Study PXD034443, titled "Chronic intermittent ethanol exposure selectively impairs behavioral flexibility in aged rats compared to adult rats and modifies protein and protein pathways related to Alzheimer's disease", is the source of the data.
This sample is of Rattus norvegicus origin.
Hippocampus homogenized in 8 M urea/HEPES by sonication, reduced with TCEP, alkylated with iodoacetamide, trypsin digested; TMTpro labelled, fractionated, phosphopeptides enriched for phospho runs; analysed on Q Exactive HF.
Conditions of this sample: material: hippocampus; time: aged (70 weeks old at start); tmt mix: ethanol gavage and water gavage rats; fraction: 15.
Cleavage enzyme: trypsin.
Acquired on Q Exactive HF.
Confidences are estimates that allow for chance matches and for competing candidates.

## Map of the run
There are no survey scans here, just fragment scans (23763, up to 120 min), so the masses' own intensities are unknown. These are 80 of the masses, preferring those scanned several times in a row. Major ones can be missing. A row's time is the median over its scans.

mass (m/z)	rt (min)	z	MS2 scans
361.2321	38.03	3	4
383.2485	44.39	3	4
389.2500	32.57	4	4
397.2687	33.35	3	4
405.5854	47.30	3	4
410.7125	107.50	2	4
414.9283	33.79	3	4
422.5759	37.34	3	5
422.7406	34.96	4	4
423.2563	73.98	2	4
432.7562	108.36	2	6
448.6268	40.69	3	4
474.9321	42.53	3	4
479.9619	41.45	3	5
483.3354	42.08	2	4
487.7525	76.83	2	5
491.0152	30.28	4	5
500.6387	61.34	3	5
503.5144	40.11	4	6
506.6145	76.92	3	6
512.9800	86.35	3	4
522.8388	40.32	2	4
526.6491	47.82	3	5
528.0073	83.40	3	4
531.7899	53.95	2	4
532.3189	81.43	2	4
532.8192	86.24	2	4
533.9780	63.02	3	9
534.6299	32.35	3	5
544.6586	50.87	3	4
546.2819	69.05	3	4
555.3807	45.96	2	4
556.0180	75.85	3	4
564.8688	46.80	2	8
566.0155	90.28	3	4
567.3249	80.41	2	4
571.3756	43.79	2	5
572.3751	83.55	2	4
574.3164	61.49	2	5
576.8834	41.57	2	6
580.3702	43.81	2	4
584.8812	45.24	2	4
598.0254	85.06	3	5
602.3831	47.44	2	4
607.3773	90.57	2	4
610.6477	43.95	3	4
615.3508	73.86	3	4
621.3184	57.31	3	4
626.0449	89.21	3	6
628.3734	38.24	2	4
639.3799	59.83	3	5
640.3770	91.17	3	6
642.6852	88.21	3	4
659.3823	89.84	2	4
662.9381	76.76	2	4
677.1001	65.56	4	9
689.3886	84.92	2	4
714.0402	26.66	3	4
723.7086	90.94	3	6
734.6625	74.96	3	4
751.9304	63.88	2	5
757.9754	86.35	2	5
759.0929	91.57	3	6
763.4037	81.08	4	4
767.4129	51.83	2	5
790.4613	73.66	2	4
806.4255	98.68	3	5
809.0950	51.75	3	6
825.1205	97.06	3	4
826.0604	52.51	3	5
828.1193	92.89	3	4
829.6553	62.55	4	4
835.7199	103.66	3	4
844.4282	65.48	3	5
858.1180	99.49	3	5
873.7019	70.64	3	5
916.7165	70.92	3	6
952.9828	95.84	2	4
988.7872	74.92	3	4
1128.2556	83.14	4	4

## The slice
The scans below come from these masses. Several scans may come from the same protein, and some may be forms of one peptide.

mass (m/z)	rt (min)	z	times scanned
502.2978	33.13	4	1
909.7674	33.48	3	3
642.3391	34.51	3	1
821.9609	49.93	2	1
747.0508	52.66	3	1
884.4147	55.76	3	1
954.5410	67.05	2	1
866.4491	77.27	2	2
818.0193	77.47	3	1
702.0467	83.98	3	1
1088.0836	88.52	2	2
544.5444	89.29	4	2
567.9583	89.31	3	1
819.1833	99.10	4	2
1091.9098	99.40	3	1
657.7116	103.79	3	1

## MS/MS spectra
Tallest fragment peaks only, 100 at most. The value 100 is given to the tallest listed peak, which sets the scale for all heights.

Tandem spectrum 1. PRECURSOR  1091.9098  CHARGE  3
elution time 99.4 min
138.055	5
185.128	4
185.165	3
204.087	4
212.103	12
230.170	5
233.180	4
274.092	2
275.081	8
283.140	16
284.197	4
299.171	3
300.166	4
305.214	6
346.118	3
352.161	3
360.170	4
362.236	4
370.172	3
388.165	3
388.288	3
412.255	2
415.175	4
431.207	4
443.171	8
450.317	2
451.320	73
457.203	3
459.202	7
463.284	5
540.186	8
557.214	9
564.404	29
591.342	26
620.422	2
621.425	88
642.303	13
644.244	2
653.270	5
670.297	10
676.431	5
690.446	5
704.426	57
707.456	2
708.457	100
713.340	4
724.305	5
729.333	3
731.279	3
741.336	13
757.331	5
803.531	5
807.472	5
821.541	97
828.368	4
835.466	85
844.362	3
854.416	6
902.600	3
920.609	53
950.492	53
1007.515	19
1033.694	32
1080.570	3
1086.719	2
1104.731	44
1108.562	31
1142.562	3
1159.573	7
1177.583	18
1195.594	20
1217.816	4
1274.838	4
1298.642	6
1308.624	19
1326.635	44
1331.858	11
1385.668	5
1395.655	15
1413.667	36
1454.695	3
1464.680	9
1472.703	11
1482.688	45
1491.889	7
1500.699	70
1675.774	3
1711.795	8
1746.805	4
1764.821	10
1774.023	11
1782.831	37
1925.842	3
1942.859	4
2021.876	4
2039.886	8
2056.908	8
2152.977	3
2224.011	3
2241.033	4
Labelled peaks:
y1 +K(tmtpro)	451.320
y2 +L	564.404
y3 +G	621.425
y4 +S	708.457
y5 +L	821.541
y6 +V	920.609
y7 +L	1033.694
y8 +A	1104.731
y9 +I	1217.816
y10 +G	1274.838
y11 +G	1331.858
y12 +C(cam)	1491.889
y15 +PNA	1774.023
b1 +(tmtpro)-G	362.236
b2 +T	463.284
b3 +Q	591.342
b4 +L	704.426
b5 +M	835.466
b6 +N(deam)	950.492
b7 +G	1007.515
b8 +T	1108.562
b9 +S	1195.594
b10 +M	1326.635
b11 +S	1413.667
b12 +S	1500.699
b14 +PN	1711.795
b15 +A	1782.831
b16 +C(cam)	1942.859
b18 +GG	2056.908
b20 +IA	2241.033
y4-H2O	690.446
y5-H2O	803.531
y6-H2O	902.600
y8-H2O	1086.719
b9-H2O	1177.583
b10-H2O	1308.624
b11-H2O	1395.655
b12-H2O	1482.688
b15-H2O	1764.821
b16-NH3	1925.842
b18-NH3	2039.886
b19-NH3	2152.977
b20-NH3	2224.011
a4	676.431
a5	807.472
a8	1080.570
a10	1298.642
a11	1385.668
a12	1472.703
int IA	185.128
int PN	212.103
int C(cam)GG	275.081
int PNA	283.140
int ALV	284.197
int GGIA	299.171
int NAC(cam)	346.118
int SPNA	370.172
int C(cam)GGI	388.165
int PNAC(cam)	443.171
int PNAC(cam)GG	557.214
whole tag	305.214
Best match: (tmtpro)-GTQLMN(deam)GTSMSSPNAC(cam)GGIALVLSGLK(tmtpro)
Match confidence: 0.99

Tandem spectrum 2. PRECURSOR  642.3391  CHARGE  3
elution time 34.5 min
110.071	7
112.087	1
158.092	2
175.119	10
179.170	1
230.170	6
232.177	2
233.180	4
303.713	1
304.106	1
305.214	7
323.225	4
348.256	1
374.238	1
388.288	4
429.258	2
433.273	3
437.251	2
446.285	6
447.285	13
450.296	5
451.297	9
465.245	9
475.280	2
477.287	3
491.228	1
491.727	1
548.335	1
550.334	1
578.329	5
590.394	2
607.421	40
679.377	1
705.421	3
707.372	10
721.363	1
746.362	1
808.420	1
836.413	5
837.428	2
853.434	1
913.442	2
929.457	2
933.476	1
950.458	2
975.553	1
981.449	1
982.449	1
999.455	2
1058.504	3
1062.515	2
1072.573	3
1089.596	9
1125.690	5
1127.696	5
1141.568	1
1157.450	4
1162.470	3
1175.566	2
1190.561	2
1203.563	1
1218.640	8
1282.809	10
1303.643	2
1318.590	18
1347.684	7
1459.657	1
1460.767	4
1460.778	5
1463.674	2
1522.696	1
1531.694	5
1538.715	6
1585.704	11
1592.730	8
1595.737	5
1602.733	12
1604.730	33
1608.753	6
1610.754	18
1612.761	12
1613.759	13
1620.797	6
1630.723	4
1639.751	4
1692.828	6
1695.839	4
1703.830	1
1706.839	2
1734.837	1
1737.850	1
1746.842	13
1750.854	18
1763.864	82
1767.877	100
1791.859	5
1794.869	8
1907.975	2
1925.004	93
Labelled peaks:
y1 +R	175.119
y2 +K(tmtpro)	607.421
y6	975.553
y7 +N	1089.596
y8 +E	1218.640
y9 +E	1347.684
y10 +L	1460.767
b1 +(tmtpro)-C(cam)	465.245
b2 +L	578.329
b3 +E	707.372
b4 +E	836.413
b5 +N	950.458
b8 +N(-nh3)GV	1203.563
b9 +D	1318.590
y1-NH3	158.092
y2-NH3	590.394
y3-NH3	705.421
y7-NH3	1072.573
a1	437.251
a2	550.334
a3	679.377
a4	808.420
a8	1175.566
precursor	1925.004
imm R-NH3	112.087
whole tag	305.214
Best match: (tmtpro)-C(cam)LEENN(-nh3)GVDK(tmtpro)R
Match confidence: 0.55
Could also be: (tmtpro)-C(cam)IEENN(-nh3)GVDK(tmtpro)R (0.10)
The I/L forms fit the peaks equally well.

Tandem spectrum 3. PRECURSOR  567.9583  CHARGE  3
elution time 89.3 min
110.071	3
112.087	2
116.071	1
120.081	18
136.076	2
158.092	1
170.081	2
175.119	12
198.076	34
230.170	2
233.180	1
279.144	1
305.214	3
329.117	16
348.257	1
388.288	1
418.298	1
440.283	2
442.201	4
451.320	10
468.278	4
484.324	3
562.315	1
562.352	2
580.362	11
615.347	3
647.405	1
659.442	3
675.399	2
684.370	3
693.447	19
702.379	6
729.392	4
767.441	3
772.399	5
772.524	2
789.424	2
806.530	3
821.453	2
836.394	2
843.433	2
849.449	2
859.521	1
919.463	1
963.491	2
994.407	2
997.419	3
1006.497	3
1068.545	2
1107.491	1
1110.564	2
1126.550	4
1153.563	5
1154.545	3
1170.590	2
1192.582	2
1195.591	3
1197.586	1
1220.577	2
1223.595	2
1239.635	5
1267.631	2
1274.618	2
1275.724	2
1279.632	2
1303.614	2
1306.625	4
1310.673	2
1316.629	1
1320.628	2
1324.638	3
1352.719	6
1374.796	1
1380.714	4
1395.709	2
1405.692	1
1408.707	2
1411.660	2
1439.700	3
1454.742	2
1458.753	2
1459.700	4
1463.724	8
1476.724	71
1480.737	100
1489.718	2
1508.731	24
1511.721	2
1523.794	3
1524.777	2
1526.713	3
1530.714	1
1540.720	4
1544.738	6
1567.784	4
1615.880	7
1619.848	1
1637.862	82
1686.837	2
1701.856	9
Labelled peaks:
y1 +R	175.119
b1 +(tmtpro)-Y	468.278
b2 +F	615.347
b3 +S	702.379
b4 +F	849.449
b7 +PGE(na)	1154.545
b8 +L	1267.631
b9 +L	1380.714
y1-NH3	158.092
y4-CH4SO	484.324
y7-CH4SO	789.424
y7-NH3	836.394
y10-CH4SO	1170.590
b3-H2O	684.370
a1	440.283
a4	821.453
a7	1126.550
a8	1239.635
a9	1352.719
precursor	1701.856
imm R-NH3	112.087
imm F	120.081
imm Y	136.076
whole tag	305.214
Best match: (tmtpro)-YFSFPGELLM(ox)R plus a sodium ion in place of a proton (+21.982 Da), site not determined
Match confidence: 0.40

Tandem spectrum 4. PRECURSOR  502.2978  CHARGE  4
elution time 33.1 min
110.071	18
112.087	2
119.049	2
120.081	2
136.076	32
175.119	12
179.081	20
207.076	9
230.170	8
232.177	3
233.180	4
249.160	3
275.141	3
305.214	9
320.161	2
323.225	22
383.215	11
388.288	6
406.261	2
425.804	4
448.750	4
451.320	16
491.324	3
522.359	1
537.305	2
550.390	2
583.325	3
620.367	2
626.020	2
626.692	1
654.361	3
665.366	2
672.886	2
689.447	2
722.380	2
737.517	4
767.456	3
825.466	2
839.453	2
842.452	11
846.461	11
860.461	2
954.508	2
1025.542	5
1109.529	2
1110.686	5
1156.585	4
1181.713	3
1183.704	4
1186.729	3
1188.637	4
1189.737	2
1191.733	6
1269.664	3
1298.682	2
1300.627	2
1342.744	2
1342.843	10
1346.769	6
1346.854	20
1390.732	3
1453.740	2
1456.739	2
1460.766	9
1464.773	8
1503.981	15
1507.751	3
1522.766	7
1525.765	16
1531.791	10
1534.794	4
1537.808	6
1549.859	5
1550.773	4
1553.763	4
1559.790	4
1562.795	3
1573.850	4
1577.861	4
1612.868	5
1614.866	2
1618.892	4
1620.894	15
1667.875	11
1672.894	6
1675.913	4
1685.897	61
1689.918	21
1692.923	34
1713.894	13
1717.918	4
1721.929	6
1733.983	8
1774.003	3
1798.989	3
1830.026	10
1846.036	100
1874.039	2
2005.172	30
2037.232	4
Labelled peaks:
y1 +R	175.119
y3 +C(cam)K(tmtpro)	767.456
y4 2+ +E	448.750
y5 +E	1025.542
y6 +M	1156.585
y7 +L	1269.664
b1 +(tmtpro)-K(tmtpro)	737.517
b2 2+ +L	425.804
b3 2+ +M	491.324
b4 +E	1110.686
b5 2+ +E	620.367
imm R-NH3	112.087
whole tag	305.214
Best match: (tmtpro)-K(tmtpro)LMEEC(cam)K(tmtpro)R
Match confidence: 0.90

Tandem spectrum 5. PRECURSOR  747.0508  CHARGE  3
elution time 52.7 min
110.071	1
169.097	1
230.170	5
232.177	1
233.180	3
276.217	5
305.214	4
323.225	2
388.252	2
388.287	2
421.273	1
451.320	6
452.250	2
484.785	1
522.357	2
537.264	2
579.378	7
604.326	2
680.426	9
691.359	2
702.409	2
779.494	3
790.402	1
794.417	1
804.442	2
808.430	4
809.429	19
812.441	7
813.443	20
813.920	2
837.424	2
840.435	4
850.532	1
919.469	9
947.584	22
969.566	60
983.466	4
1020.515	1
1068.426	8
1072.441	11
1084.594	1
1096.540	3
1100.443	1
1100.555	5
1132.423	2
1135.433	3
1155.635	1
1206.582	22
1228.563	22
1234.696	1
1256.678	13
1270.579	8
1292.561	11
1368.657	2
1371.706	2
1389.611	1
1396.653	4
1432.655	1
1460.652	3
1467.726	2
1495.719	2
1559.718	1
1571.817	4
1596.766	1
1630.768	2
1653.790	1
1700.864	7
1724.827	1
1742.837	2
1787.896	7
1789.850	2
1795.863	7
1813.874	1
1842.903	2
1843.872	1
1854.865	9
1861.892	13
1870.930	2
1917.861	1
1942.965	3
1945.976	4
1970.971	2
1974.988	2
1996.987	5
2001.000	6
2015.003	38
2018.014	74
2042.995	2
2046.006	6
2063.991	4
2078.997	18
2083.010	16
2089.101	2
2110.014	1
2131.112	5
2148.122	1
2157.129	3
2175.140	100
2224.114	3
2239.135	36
Labelled peaks:
y1 +K(tmtpro)	451.320
y2 +A	522.357
y3 +G	579.378
y4 +T	680.426
y5 +V	779.494
y6 +A	850.532
y7 +P	947.584
y8 +D(na)	1084.594
y9 +A	1155.635
y10 +T	1256.678
y11 +D	1371.706
y13 +SL	1571.817
y14 +E	1700.864
y15 +S	1787.896
b1 +(tmtpro)-M(ox)	452.250
b6	983.466
b9 +TAD(na)	1292.561
b10 +P	1389.611
b11 +A	1460.652
b12 +V	1559.718
b3-CH4SO	604.326
b4-CH4SO	691.359
b5-CH4SO	804.442
b6-CH4SO	919.469
b7-CH4SO	1020.515
b9-CH4SO	1228.563
b11-CH4SO	1396.653
b12-CH4SO	1495.719
b13-CH4SO	1596.766
b14-CH4SO	1653.790
b15-CH4SO	1724.827
a11	1432.655
precursor	2239.135
whole tag	305.214
Best match: (tmtpro)-M(ox)SESLDTADPAVTGAK(tmtpro) with a sodium ion in place of a proton (+21.982 Da) (unlocalised)
Match confidence: 0.40

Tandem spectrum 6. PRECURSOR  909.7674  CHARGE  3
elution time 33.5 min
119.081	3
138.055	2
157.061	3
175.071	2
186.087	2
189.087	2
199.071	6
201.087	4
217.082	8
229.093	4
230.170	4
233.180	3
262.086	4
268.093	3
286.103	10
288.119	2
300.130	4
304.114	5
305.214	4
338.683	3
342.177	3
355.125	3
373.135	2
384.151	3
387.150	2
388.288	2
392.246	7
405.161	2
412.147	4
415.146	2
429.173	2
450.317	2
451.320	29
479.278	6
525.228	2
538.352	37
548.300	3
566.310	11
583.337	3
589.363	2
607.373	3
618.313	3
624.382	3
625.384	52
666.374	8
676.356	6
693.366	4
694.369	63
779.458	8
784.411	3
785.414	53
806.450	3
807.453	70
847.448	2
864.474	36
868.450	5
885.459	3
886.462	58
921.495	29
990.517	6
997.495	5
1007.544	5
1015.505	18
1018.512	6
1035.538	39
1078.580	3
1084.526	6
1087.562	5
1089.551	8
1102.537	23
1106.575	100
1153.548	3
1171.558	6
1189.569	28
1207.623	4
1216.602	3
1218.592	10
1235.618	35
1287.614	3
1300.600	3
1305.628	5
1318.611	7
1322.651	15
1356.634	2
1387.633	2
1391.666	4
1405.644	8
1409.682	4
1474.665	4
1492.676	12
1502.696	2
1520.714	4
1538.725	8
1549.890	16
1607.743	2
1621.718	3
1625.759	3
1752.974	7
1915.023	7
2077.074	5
Labelled peaks:
y1 +K(tmtpro)	451.320
y2 +S	538.352
y3 +S	625.384
y4 +C(cam)	785.414
y5 +T	886.462
y6 +E	1015.505
y7 +S	1102.537
y8 +S	1189.569
y9 +E	1318.611
y10 +S	1405.644
y11 +S	1492.676
y12 +E	1621.718
b1 +(tmtpro)-S	392.246
b2 +S	479.278
b3 +S	566.310
b4 +Q	694.369
b5 +L	807.453
b6 +G	864.474
b7 +G	921.495
b8 +N	1035.538
b9 +A	1106.575
b10 +E	1235.618
b11 +S	1322.651
b12 +S	1409.682
b13 +E	1538.725
b14 +S	1625.759
y3-H2O	607.373
y5-H2O	868.450
y6-H2O	997.495
y7-H2O	1084.526
y8-H2O	1171.558
y9-H2O	1300.600
y10-H2O	1387.633
y11-H2O	1474.665
b3-H2O	548.300
b4-H2O	676.356
b6-NH3	847.448
b8-NH3	1018.512
b9-NH3	1089.551
b10-NH3	1218.592
b11-NH3	1305.628
b12-H2O	1391.666
b13-H2O	1520.714
b14-H2O	1607.743
a4	666.374
a5	779.458
a8	1007.544
a9	1078.580
a10	1207.623
int SS-H2O	157.061
int SS	175.071
int NA	186.087
int ES-CO	189.087
int ES-H2O	199.071
int AE	201.087
int ES	217.082
int GGN	229.093
int TC(cam)	262.086
int ESS-H2O	286.103
int AES	288.119
int GGNA	300.130
int ESS	304.114
int LGGN	342.177
int SSET	405.161
whole tag	305.214
Best match: (tmtpro)-SSSQLGGNAESSESSETC(cam)SSK(tmtpro)
Match confidence: 0.99

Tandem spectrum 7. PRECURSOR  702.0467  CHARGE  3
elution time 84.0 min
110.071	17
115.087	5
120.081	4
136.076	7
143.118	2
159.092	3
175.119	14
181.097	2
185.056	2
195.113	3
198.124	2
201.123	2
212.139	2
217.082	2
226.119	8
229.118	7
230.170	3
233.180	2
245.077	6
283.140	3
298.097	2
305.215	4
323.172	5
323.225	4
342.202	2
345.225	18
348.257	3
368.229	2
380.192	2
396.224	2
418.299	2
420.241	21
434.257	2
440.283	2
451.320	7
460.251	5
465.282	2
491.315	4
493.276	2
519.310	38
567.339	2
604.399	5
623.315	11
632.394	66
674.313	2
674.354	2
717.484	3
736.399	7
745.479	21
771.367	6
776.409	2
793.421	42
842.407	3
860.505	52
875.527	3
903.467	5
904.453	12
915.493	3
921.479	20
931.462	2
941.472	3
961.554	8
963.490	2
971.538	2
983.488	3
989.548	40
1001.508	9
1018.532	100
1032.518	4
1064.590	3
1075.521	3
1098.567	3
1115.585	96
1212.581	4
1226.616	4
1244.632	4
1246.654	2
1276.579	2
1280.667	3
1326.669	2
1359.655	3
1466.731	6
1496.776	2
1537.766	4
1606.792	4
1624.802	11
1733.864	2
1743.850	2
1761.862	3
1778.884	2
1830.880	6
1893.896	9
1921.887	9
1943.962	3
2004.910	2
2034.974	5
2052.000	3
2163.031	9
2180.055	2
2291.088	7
Labelled peaks:
y1 +R	175.119
y3 +AV	345.225
y4 +D	460.251
y5 +Y	623.315
y6 +L	736.399
y7 +G	793.421
y8 +Q	921.479
y9 +P	1018.532
y10 +P	1115.585
y11 +E	1244.632
y12 +D	1359.655
b1 +(tmtpro)-D	420.241
b2 +V	519.310
b3 +L	632.394
b4 +L	745.479
b5 +D	860.505
b6 +E	989.548
y8-H2O	903.467
y8-NH3	904.453
y9-NH3	1001.508
y10-NH3	1098.567
y11-H2O	1226.616
b6-H2O	971.538
a2	491.315
a3	604.399
a4	717.484
a6	961.554
int PP	195.113
int PQ-CO	198.124
int LD-CO	201.123
int DE-CO	217.082
int PQ	226.119
int LD	229.118
int DE	245.077
int PQG	283.140
int PPQ	323.172
int LLD	342.202
int PPQG	380.192
int PQGL	396.224
int PPQGL	493.276
int PQGLYD	674.313
imm Y	136.076
whole tag	305.215
Best match: (tmtpro)-DVLLDEPPQGLYDAVR
Match confidence: 0.99

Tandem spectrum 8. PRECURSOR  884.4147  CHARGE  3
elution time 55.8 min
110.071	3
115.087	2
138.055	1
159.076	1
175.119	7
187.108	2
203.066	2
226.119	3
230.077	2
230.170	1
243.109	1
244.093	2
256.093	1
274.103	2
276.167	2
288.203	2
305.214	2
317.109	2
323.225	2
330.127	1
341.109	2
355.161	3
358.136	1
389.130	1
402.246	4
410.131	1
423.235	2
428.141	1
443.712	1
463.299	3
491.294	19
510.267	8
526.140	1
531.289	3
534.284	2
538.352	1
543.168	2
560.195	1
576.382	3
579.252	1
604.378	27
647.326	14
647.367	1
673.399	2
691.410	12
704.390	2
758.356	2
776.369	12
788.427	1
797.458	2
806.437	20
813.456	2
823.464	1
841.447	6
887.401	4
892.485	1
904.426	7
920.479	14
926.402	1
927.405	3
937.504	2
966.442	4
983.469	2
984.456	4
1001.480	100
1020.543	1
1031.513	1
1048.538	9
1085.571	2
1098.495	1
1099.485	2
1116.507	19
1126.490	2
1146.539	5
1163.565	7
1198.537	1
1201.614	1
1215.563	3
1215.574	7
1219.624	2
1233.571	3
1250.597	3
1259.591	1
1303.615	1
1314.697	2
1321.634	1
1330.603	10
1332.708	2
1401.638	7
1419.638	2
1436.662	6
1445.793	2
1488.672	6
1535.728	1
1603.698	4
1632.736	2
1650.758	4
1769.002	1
Labelled peaks:
y1 +R	175.119
y2 +T	276.167
y3 +F	423.235
y4 +S	510.267
y5 +H	647.326
y6 +E	776.369
y7 +Q	904.426
y8 +P	1001.480
y9 +D	1116.507
y10 +V	1215.574
y11 +D	1330.603
y12 +A	1401.638
y13 +S	1488.672
y14 +D	1603.698
b1 +(tmtpro)-W	491.294
b2 +I	604.378
b3 +S	691.410
b4 +D	806.437
b5 +N	920.479
b6 +Q	1048.538
b7 +D	1163.565
b8 +S	1250.597
b9 +A	1321.634
b10 +D	1436.662
b11 +V	1535.728
b12 +D	1650.758
y6-H2O	758.356
y7-NH3	887.401
y7-H2O 2+	443.712
y8-H2O	983.469
y8-NH3	984.456
y9-H2O	1098.495
y9-NH3	1099.485
b3-H2O	673.399
b4-H2O	788.427
b6-NH3	1031.513
b7-NH3	1146.539
b8-NH3	1233.571
b9-H2O	1303.615
b10-NH3	1419.638
b12-H2O	1632.736
a1	463.299
a2	576.382
a5	892.485
a6	1020.543
int SA	159.076
int SD	203.066
int PQ	226.119
int DN	230.077
int NQ	243.109
int QD	244.093
int DSA-H2O	256.093
int DSA	274.103
int SDN	317.109
int DVD	330.127
int PQE	355.161
int DNQ	358.136
int DSAD	389.130
int PQEHS	579.252
imm H	110.071
whole tag	305.214
Best match: (tmtpro)-WISDNQDSADVDPQEHSFTR
Match confidence: 0.99

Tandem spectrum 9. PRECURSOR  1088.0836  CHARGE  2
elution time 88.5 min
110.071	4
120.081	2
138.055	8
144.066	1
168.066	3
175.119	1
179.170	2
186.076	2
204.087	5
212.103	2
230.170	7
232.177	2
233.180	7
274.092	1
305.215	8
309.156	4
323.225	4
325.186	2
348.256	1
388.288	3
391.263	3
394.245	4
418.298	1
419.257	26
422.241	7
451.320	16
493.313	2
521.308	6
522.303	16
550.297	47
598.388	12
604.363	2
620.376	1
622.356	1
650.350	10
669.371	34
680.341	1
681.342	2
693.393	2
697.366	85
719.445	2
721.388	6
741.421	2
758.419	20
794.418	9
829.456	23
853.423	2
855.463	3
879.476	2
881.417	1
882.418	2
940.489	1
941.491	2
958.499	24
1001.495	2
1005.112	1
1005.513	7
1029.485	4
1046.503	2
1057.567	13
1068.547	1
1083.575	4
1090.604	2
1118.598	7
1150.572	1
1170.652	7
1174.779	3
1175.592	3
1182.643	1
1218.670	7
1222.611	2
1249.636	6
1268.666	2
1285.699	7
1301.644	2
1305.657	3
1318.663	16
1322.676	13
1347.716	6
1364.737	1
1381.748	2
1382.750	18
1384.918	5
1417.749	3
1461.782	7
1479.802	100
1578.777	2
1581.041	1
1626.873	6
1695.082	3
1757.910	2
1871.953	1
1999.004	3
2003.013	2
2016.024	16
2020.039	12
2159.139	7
Labelled peaks:
y1 +K(tmtpro)	451.320
y2 +F	598.388
y3 +C(cam)	758.419
y4 +A	829.456
y5 +E	958.499
y6 +V	1057.567
y7 +L	1170.652
y9 +PN	1381.748
b1 +(tmtpro)-N	419.257
b2 +M	550.297
b3 +F	697.366
b4 +P	794.418
b6 +PN	1005.513
b7 +L	1118.598
b10 +VEA	1417.749
y5-H2O	940.489
y10-NH3	1461.782
b3-NH3	680.341
a1	391.263
a2	522.303
a3	669.371
a7	1090.604
int PN	212.103
int PPN	309.156
int PNL	325.186
int PPNL	422.241
int PPNLV	521.308
int PPNLVE	650.350
imm F	120.081
whole tag	305.215
Best match: (tmtpro)-NMFPPNLVEAC(cam)FK(tmtpro)
Match confidence: 0.99

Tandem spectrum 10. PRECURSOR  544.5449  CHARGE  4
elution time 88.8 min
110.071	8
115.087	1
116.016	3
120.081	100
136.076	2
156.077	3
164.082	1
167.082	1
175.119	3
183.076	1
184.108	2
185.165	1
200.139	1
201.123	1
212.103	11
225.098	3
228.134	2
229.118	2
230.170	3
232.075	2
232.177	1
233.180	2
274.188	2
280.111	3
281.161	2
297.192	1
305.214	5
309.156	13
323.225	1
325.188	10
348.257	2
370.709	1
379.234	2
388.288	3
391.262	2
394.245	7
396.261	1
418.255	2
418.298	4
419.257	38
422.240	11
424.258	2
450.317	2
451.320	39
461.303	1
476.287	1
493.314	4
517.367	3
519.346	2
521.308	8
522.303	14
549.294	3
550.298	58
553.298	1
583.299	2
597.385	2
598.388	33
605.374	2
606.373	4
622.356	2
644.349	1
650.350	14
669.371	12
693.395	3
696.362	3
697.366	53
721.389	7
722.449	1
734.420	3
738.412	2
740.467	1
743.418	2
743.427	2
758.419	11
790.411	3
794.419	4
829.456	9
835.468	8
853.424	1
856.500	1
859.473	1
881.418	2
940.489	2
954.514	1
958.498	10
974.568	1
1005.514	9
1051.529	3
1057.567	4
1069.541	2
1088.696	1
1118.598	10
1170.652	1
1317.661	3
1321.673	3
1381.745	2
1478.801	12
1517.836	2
The same neutral mass as scan 9, in a different charge state and at about the same time. Shared peaks include that scan's y1, y2, y3, y4, y5, y6, y7 and y9.
Labelled peaks:
y1 +K(tmtpro)	451.320
y2 +F	598.388
y3 +C(cam)	758.419
y4 +A	829.456
y5 +E	958.498
y6 +V	1057.567
y7 +L	1170.652
y9 +PN	1381.745
y10 +P	1478.801
b1 +(tmtpro)-N	419.257
b2 +M	550.298
b3 +F	697.366
b4 +P	794.419
b6 +PN	1005.514
b7 +L	1118.598
y5-H2O	940.489
a1	391.262
a2	522.303
a3	669.371
int PN-CO	184.108
int NL-CO	200.139
int VE-CO	201.123
int PN	212.103
int NL	228.134
int VE	229.118
int AC(cam)	232.075
int PPN	309.156
int PNL	325.188
int PPNL	422.240
int PNLV	424.258
int PPNLV	521.308
int PNLVE	553.298
int PPNLVE	650.350
imm F	120.081
whole tag	305.214
Best match: (tmtpro)-NMFPPNLVEAC(cam)FK(tmtpro)
Match confidence: 0.99

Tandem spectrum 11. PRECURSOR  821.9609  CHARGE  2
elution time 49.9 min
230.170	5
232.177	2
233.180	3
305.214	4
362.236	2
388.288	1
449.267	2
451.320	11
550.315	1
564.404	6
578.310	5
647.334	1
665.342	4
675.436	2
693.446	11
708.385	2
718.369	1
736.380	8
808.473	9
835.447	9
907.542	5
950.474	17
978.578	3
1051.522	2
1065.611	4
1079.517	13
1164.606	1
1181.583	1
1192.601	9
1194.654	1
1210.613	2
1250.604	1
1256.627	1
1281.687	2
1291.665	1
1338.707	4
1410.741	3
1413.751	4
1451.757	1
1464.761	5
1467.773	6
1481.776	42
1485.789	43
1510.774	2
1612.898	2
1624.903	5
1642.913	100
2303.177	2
Labelled peaks:
y1 +K(tmtpro)	451.320
y2 +L	564.404
y3 +E	693.446
y4 +D	808.473
y5 +V	907.542
y6 +A	978.578
y7 +S	1065.611
y8 +E	1194.654
y9 +S	1281.687
b1 +(tmtpro)-G	362.236
b2 +S	449.267
b3 +E	578.310
b4 +S	665.342
b5 +A	736.380
b6 +V	835.447
b7 +D	950.474
b8 +E	1079.517
b9 +L	1192.601
y3-H2O	675.436
b4-H2O	647.334
b5-H2O	718.369
a3	550.315
a5	708.385
a8	1051.522
a9	1164.606
precursor	1642.913
whole tag	305.214
Best match: (tmtpro)-GSESAVDELK(tmtpro)
Match confidence: 0.99

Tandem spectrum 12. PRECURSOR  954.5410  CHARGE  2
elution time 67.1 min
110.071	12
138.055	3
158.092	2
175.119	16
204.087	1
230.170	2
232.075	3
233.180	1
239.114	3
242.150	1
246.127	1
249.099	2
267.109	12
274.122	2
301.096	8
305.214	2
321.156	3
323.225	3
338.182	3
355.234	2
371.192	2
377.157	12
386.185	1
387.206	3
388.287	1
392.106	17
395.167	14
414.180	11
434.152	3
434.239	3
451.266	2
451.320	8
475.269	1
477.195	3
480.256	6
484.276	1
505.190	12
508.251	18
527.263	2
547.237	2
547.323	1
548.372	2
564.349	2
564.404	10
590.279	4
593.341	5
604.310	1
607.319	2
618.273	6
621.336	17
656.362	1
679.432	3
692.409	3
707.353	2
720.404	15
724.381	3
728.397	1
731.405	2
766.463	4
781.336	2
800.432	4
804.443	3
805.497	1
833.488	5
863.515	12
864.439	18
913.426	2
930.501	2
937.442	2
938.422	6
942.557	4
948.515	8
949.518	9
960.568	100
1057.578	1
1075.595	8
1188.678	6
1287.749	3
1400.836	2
Labelled peaks:
y1 +K(tmtpro)	451.320
y2 +L	564.404
y3 +D	679.432
y4 +S	766.463
y5 +P	863.515
y6 +P	960.568
y7 +D	1075.595
y8 +L	1188.678
y9 +V	1287.749
y10 +L	1400.836
b2 +HE	267.109
b3 +Q	395.167
b4 +I	508.251
b5 +L	621.336
b6 +V	720.404
b7 +L	833.488
b8 +D	948.515
y6-H2O	942.557
y7-H2O	1057.578
y10-NH3 2+	692.409
b2-H2O	249.099
b3-H2O	377.157
b5-NH3	604.310
b8-H2O	930.501
a2	239.114
a4	480.256
a5	593.341
a7	805.497
int QI	242.150
int QIL	355.234
int EQI	371.192
int EQIL	484.276
imm H	110.071
whole tag	305.214
b8 iso1	949.518
Best match: HEQILVLDPPSDLK(tmtpro)
Match confidence: 0.99

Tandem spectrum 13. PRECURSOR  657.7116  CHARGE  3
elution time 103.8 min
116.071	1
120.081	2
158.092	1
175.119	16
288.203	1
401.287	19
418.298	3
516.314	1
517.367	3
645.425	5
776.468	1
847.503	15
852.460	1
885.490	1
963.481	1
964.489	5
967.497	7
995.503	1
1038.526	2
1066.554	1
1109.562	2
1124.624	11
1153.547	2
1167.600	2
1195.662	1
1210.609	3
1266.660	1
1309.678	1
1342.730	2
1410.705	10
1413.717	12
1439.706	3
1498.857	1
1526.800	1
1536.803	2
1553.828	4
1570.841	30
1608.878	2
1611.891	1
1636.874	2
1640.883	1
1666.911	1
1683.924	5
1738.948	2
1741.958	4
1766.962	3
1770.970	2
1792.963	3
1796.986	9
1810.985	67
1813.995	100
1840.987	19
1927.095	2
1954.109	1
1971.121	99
Labelled peaks:
y1 +R	175.119
y2 +I	288.203
y3 +L	401.287
y4 +D	516.314
y6 +FL	776.468
y7 +A	847.503
y14	1553.828
b1 +(tmtpro)-I	418.298
b2 +V	517.367
b3 +Q	645.425
b8	1124.624
b9 +A	1195.662
b10 +F	1342.730
b12 +LD	1570.841
b13 +L	1683.924
y1-NH3	158.092
y9-NH3	1038.526
y10-NH3	1109.562
y11-NH3	1210.609
y12-NH3	1309.678
y14-NH3	1536.803
b13-NH3	1666.911
precursor	1971.121
imm F	120.081
Best match: (tmtpro)-IVQVTAADAFLDLIR, carrying a sodium ion in place of a proton (+21.982 Da) at an undetermined site
Match confidence: 0.90

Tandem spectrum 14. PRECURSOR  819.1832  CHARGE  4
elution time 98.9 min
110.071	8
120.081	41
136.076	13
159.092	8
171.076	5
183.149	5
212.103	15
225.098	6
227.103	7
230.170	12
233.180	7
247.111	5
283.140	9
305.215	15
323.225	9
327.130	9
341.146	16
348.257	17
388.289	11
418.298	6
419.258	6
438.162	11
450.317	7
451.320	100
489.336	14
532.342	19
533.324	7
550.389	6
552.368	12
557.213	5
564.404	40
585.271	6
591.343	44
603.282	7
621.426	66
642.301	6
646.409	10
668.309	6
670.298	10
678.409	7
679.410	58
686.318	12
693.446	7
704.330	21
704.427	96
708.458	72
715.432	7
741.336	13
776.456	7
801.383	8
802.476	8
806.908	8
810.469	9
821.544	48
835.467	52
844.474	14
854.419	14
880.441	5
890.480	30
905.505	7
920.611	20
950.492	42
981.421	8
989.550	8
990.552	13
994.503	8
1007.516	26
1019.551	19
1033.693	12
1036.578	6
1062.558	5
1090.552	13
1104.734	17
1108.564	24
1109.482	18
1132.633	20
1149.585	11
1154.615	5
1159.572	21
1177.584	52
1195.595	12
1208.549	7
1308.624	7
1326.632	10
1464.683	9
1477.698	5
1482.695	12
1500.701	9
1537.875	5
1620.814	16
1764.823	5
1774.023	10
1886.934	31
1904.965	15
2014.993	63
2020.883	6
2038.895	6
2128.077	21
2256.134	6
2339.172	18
The same neutral mass as scan 1, in a different charge state. Shared peaks include scan 1's y2, y3, y4, y5, y6, y7, y8 and y15.
Labelled peaks:
y1 +K(tmtpro)	451.320
y2 +L	564.404
y3 +G	621.426
y4 +S	708.458
y5 +L	821.544
y6 +V	920.611
y7 +L	1033.693
y8 +A	1104.734
y15	1774.023
b3 +(tmtpro)-GTQ	591.343
b4 +L	704.427
b5 +M	835.467
b6 +N(deam)	950.492
b7 +G	1007.516
b8 +T	1108.564
b9 +S	1195.595
b10 +M	1326.632
b12 +SS	1500.701
b8-H2O	1090.552
b9-H2O	1177.584
b10-H2O	1308.624
b12-H2O	1482.695
b15-H2O	1764.823
b18-H2O	2038.895
int PN	212.103
int PNA	283.140
int PNAC(cam)GG	557.213
whole tag	305.215
Best match: (tmtpro)-GTQLMN(deam)GTSMSSPNAC(cam)GGIALVLSGLK(tmtpro)
Match confidence: 0.99

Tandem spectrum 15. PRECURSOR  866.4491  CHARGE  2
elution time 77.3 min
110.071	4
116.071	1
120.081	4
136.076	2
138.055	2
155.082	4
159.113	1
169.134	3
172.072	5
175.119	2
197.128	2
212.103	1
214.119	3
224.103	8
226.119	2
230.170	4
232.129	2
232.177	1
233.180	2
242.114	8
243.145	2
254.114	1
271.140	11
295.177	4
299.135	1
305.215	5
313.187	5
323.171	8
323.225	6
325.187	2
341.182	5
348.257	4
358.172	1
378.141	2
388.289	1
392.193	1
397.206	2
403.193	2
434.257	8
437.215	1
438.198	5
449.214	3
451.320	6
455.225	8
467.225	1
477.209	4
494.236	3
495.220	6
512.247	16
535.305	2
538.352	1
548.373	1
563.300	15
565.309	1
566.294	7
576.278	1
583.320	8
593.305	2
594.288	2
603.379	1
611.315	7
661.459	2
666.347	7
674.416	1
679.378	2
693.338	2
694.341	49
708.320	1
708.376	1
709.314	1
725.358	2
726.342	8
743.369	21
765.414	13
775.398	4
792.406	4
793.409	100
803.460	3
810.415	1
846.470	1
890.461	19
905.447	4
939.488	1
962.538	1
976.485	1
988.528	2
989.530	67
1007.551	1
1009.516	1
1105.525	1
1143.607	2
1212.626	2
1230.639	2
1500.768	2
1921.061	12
Labelled peaks:
y2 +VN	232.129
y4 +NG	403.193
y8	743.369
y10 +PV	939.488
b1 +(tmtpro)-E	434.257
b2 +E	563.300
b3 +M	694.341
b4 +V	793.409
b5 +P	890.461
b6 +V	989.530
b8 +PG	1143.607
b9 +S	1230.639
b12 +VNG	1500.768
y2-H2O	214.119
y3-H2O	271.140
y8-H2O	725.358
y8-NH3	726.342
b4-H2O	775.398
b9-H2O	1212.626
a2	535.305
a3	666.347
a4	765.414
int PG	155.082
int VP-CO	169.134
int NG	172.072
int VP	197.128
int PGS-H2O	224.103
int PGS	242.114
int VPGS	341.182
int GSVN	358.172
int PGSVN	455.225
int PGSVNG	512.247
whole tag	305.215
Best match: (tmtpro)-EEMVPVPGSVNGVN
Match confidence: 0.99

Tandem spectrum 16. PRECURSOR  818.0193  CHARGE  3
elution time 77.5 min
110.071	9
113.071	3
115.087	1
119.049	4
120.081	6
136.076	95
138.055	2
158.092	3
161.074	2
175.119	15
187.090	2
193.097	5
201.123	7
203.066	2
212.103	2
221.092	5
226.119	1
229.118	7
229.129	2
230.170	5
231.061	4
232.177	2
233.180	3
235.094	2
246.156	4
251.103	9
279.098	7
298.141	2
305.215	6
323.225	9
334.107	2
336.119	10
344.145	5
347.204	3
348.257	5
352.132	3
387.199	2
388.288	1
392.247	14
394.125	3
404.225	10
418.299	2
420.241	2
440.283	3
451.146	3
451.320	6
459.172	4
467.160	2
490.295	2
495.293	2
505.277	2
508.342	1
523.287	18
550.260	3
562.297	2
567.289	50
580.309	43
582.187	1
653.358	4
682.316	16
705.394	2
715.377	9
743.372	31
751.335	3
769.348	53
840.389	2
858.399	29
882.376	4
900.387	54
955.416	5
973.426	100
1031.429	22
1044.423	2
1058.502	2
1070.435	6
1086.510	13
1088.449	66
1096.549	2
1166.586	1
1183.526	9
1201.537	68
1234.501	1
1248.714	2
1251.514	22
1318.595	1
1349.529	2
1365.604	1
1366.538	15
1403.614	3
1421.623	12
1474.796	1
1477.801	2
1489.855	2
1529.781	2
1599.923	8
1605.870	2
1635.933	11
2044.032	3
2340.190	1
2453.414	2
Labelled peaks:
y1 +R	175.119
y2 +A	246.156
y3 +T	347.204
y4 +G	404.225
y5 +Y	567.289
y6 +D	682.316
y7 +S	769.348
y8 +M	900.387
y9 +M	1031.429
y10 +G	1088.449
y11 +Y	1251.514
y12 +D	1366.538
b1 +(tmtpro)-S	392.247
b2 +M	523.287
b3 +G	580.309
b4 +Y	743.372
b5 +D	858.399
b6 +D	973.426
b7 +L	1086.510
b8 +D	1201.537
b10 +YG	1421.623
y1-NH3	158.092
y2-NH3	229.129
y4-NH3	387.199
y5-NH3	550.260
y7-H2O	751.335
y8-H2O	882.376
y10-H2O	1070.435
b2-H2O	505.277
b3-H2O	562.297
b5-H2O	840.389
b6-H2O	955.416
b8-H2O	1183.526
b10-H2O	1403.614
a2	495.293
a4	715.377
int GY-CO	193.097
int DL-CO	201.123
int SD	203.066
int GY	221.092
int DL	229.118
int DD	231.061
int YD-CO	251.103
int YD	279.098
int MSD	334.107
int GYD	336.119
int DDL	344.145
int MGY	352.132
int YDD	394.125
int GYDD	451.146
int DDLD	459.172
int MGYD	467.160
imm Y	136.076
whole tag	305.215
Best match: (tmtpro)-SMGYDDLDYGMMSDYGTAR
Match confidence: 0.99

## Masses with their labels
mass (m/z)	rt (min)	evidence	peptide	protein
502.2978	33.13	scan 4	(tmtpro)-K(tmtpro)LMEEC(cam)K(tmtpro)R	Vapa
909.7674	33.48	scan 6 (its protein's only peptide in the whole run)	(tmtpro)-SSSQLGGNAESSESSETC(cam)SSK(tmtpro)	Cnot10 (rests on one peptide)
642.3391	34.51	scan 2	(tmtpro)-C(cam)LEENN(-nh3)GVDK(tmtpro)R (uncertain)	Slc1a3, if the peptide is right
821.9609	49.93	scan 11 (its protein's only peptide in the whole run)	(tmtpro)-GSESAVDELK(tmtpro)	Shtn1 (rests on one peptide)
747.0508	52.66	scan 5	(tmtpro)-M(ox)SESLDTADPAVTGAK(tmtpro) and a sodium ion in place of a proton (+21.982 Da), position not fixed by the fragments (only a guess)	Rab3a, if the peptide is right
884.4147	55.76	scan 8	(tmtpro)-WISDNQDSADVDPQEHSFTR	Herc1
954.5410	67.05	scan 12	HEQILVLDPPSDLK(tmtpro)	Vapa
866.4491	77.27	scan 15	(tmtpro)-EEMVPVPGSVNGVN	Slc1a3
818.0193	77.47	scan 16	(tmtpro)-SMGYDDLDYGMMSDYGTAR	Ctnnd1
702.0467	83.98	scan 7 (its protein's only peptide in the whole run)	(tmtpro)-DVLLDEPPQGLYDAVR	Slc18a3 (rests on one peptide)
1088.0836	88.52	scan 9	(tmtpro)-NMFPPNLVEAC(cam)FK(tmtpro)	Slc1a3 (or a close relative)
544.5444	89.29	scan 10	(tmtpro)-NMFPPNLVEAC(cam)FK(tmtpro)	Slc1a3 (or a close relative)
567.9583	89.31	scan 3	(tmtpro)-YFSFPGELLM(ox)R with a sodium ion in place of a proton (+21.982 Da); the site is not settled (only a guess)	Slc1a3 (or a close relative), if the peptide is right
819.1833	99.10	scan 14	(tmtpro)-GTQLMN(deam)GTSMSSPNAC(cam)GGIALVLSGLK(tmtpro)	Tpp2
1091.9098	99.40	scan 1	(tmtpro)-GTQLMN(deam)GTSMSSPNAC(cam)GGIALVLSGLK(tmtpro)	Tpp2
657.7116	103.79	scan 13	(tmtpro)-IVQVTAADAFLDLIR with a sodium ion in place of a proton (+21.982 Da) (unlocalised)	Slc1a3

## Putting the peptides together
- Scans 4 and 12: 2 peptides of Vesicle-associated membrane protein-associated protein A (Vapa, Q9Z270). These scans cover residues 11-24 and 174-181 of its 249 residues.
- Scans 9, 10, 13 and 15: 3 peptides of Excitatory amino acid transporter 1 (Slc1a3, P24942). These scans cover residues 161-188 and 229-242 of its 543 residues. 1 of the peptides could also come from a close relative. Scans 2 and 3 may belong here too.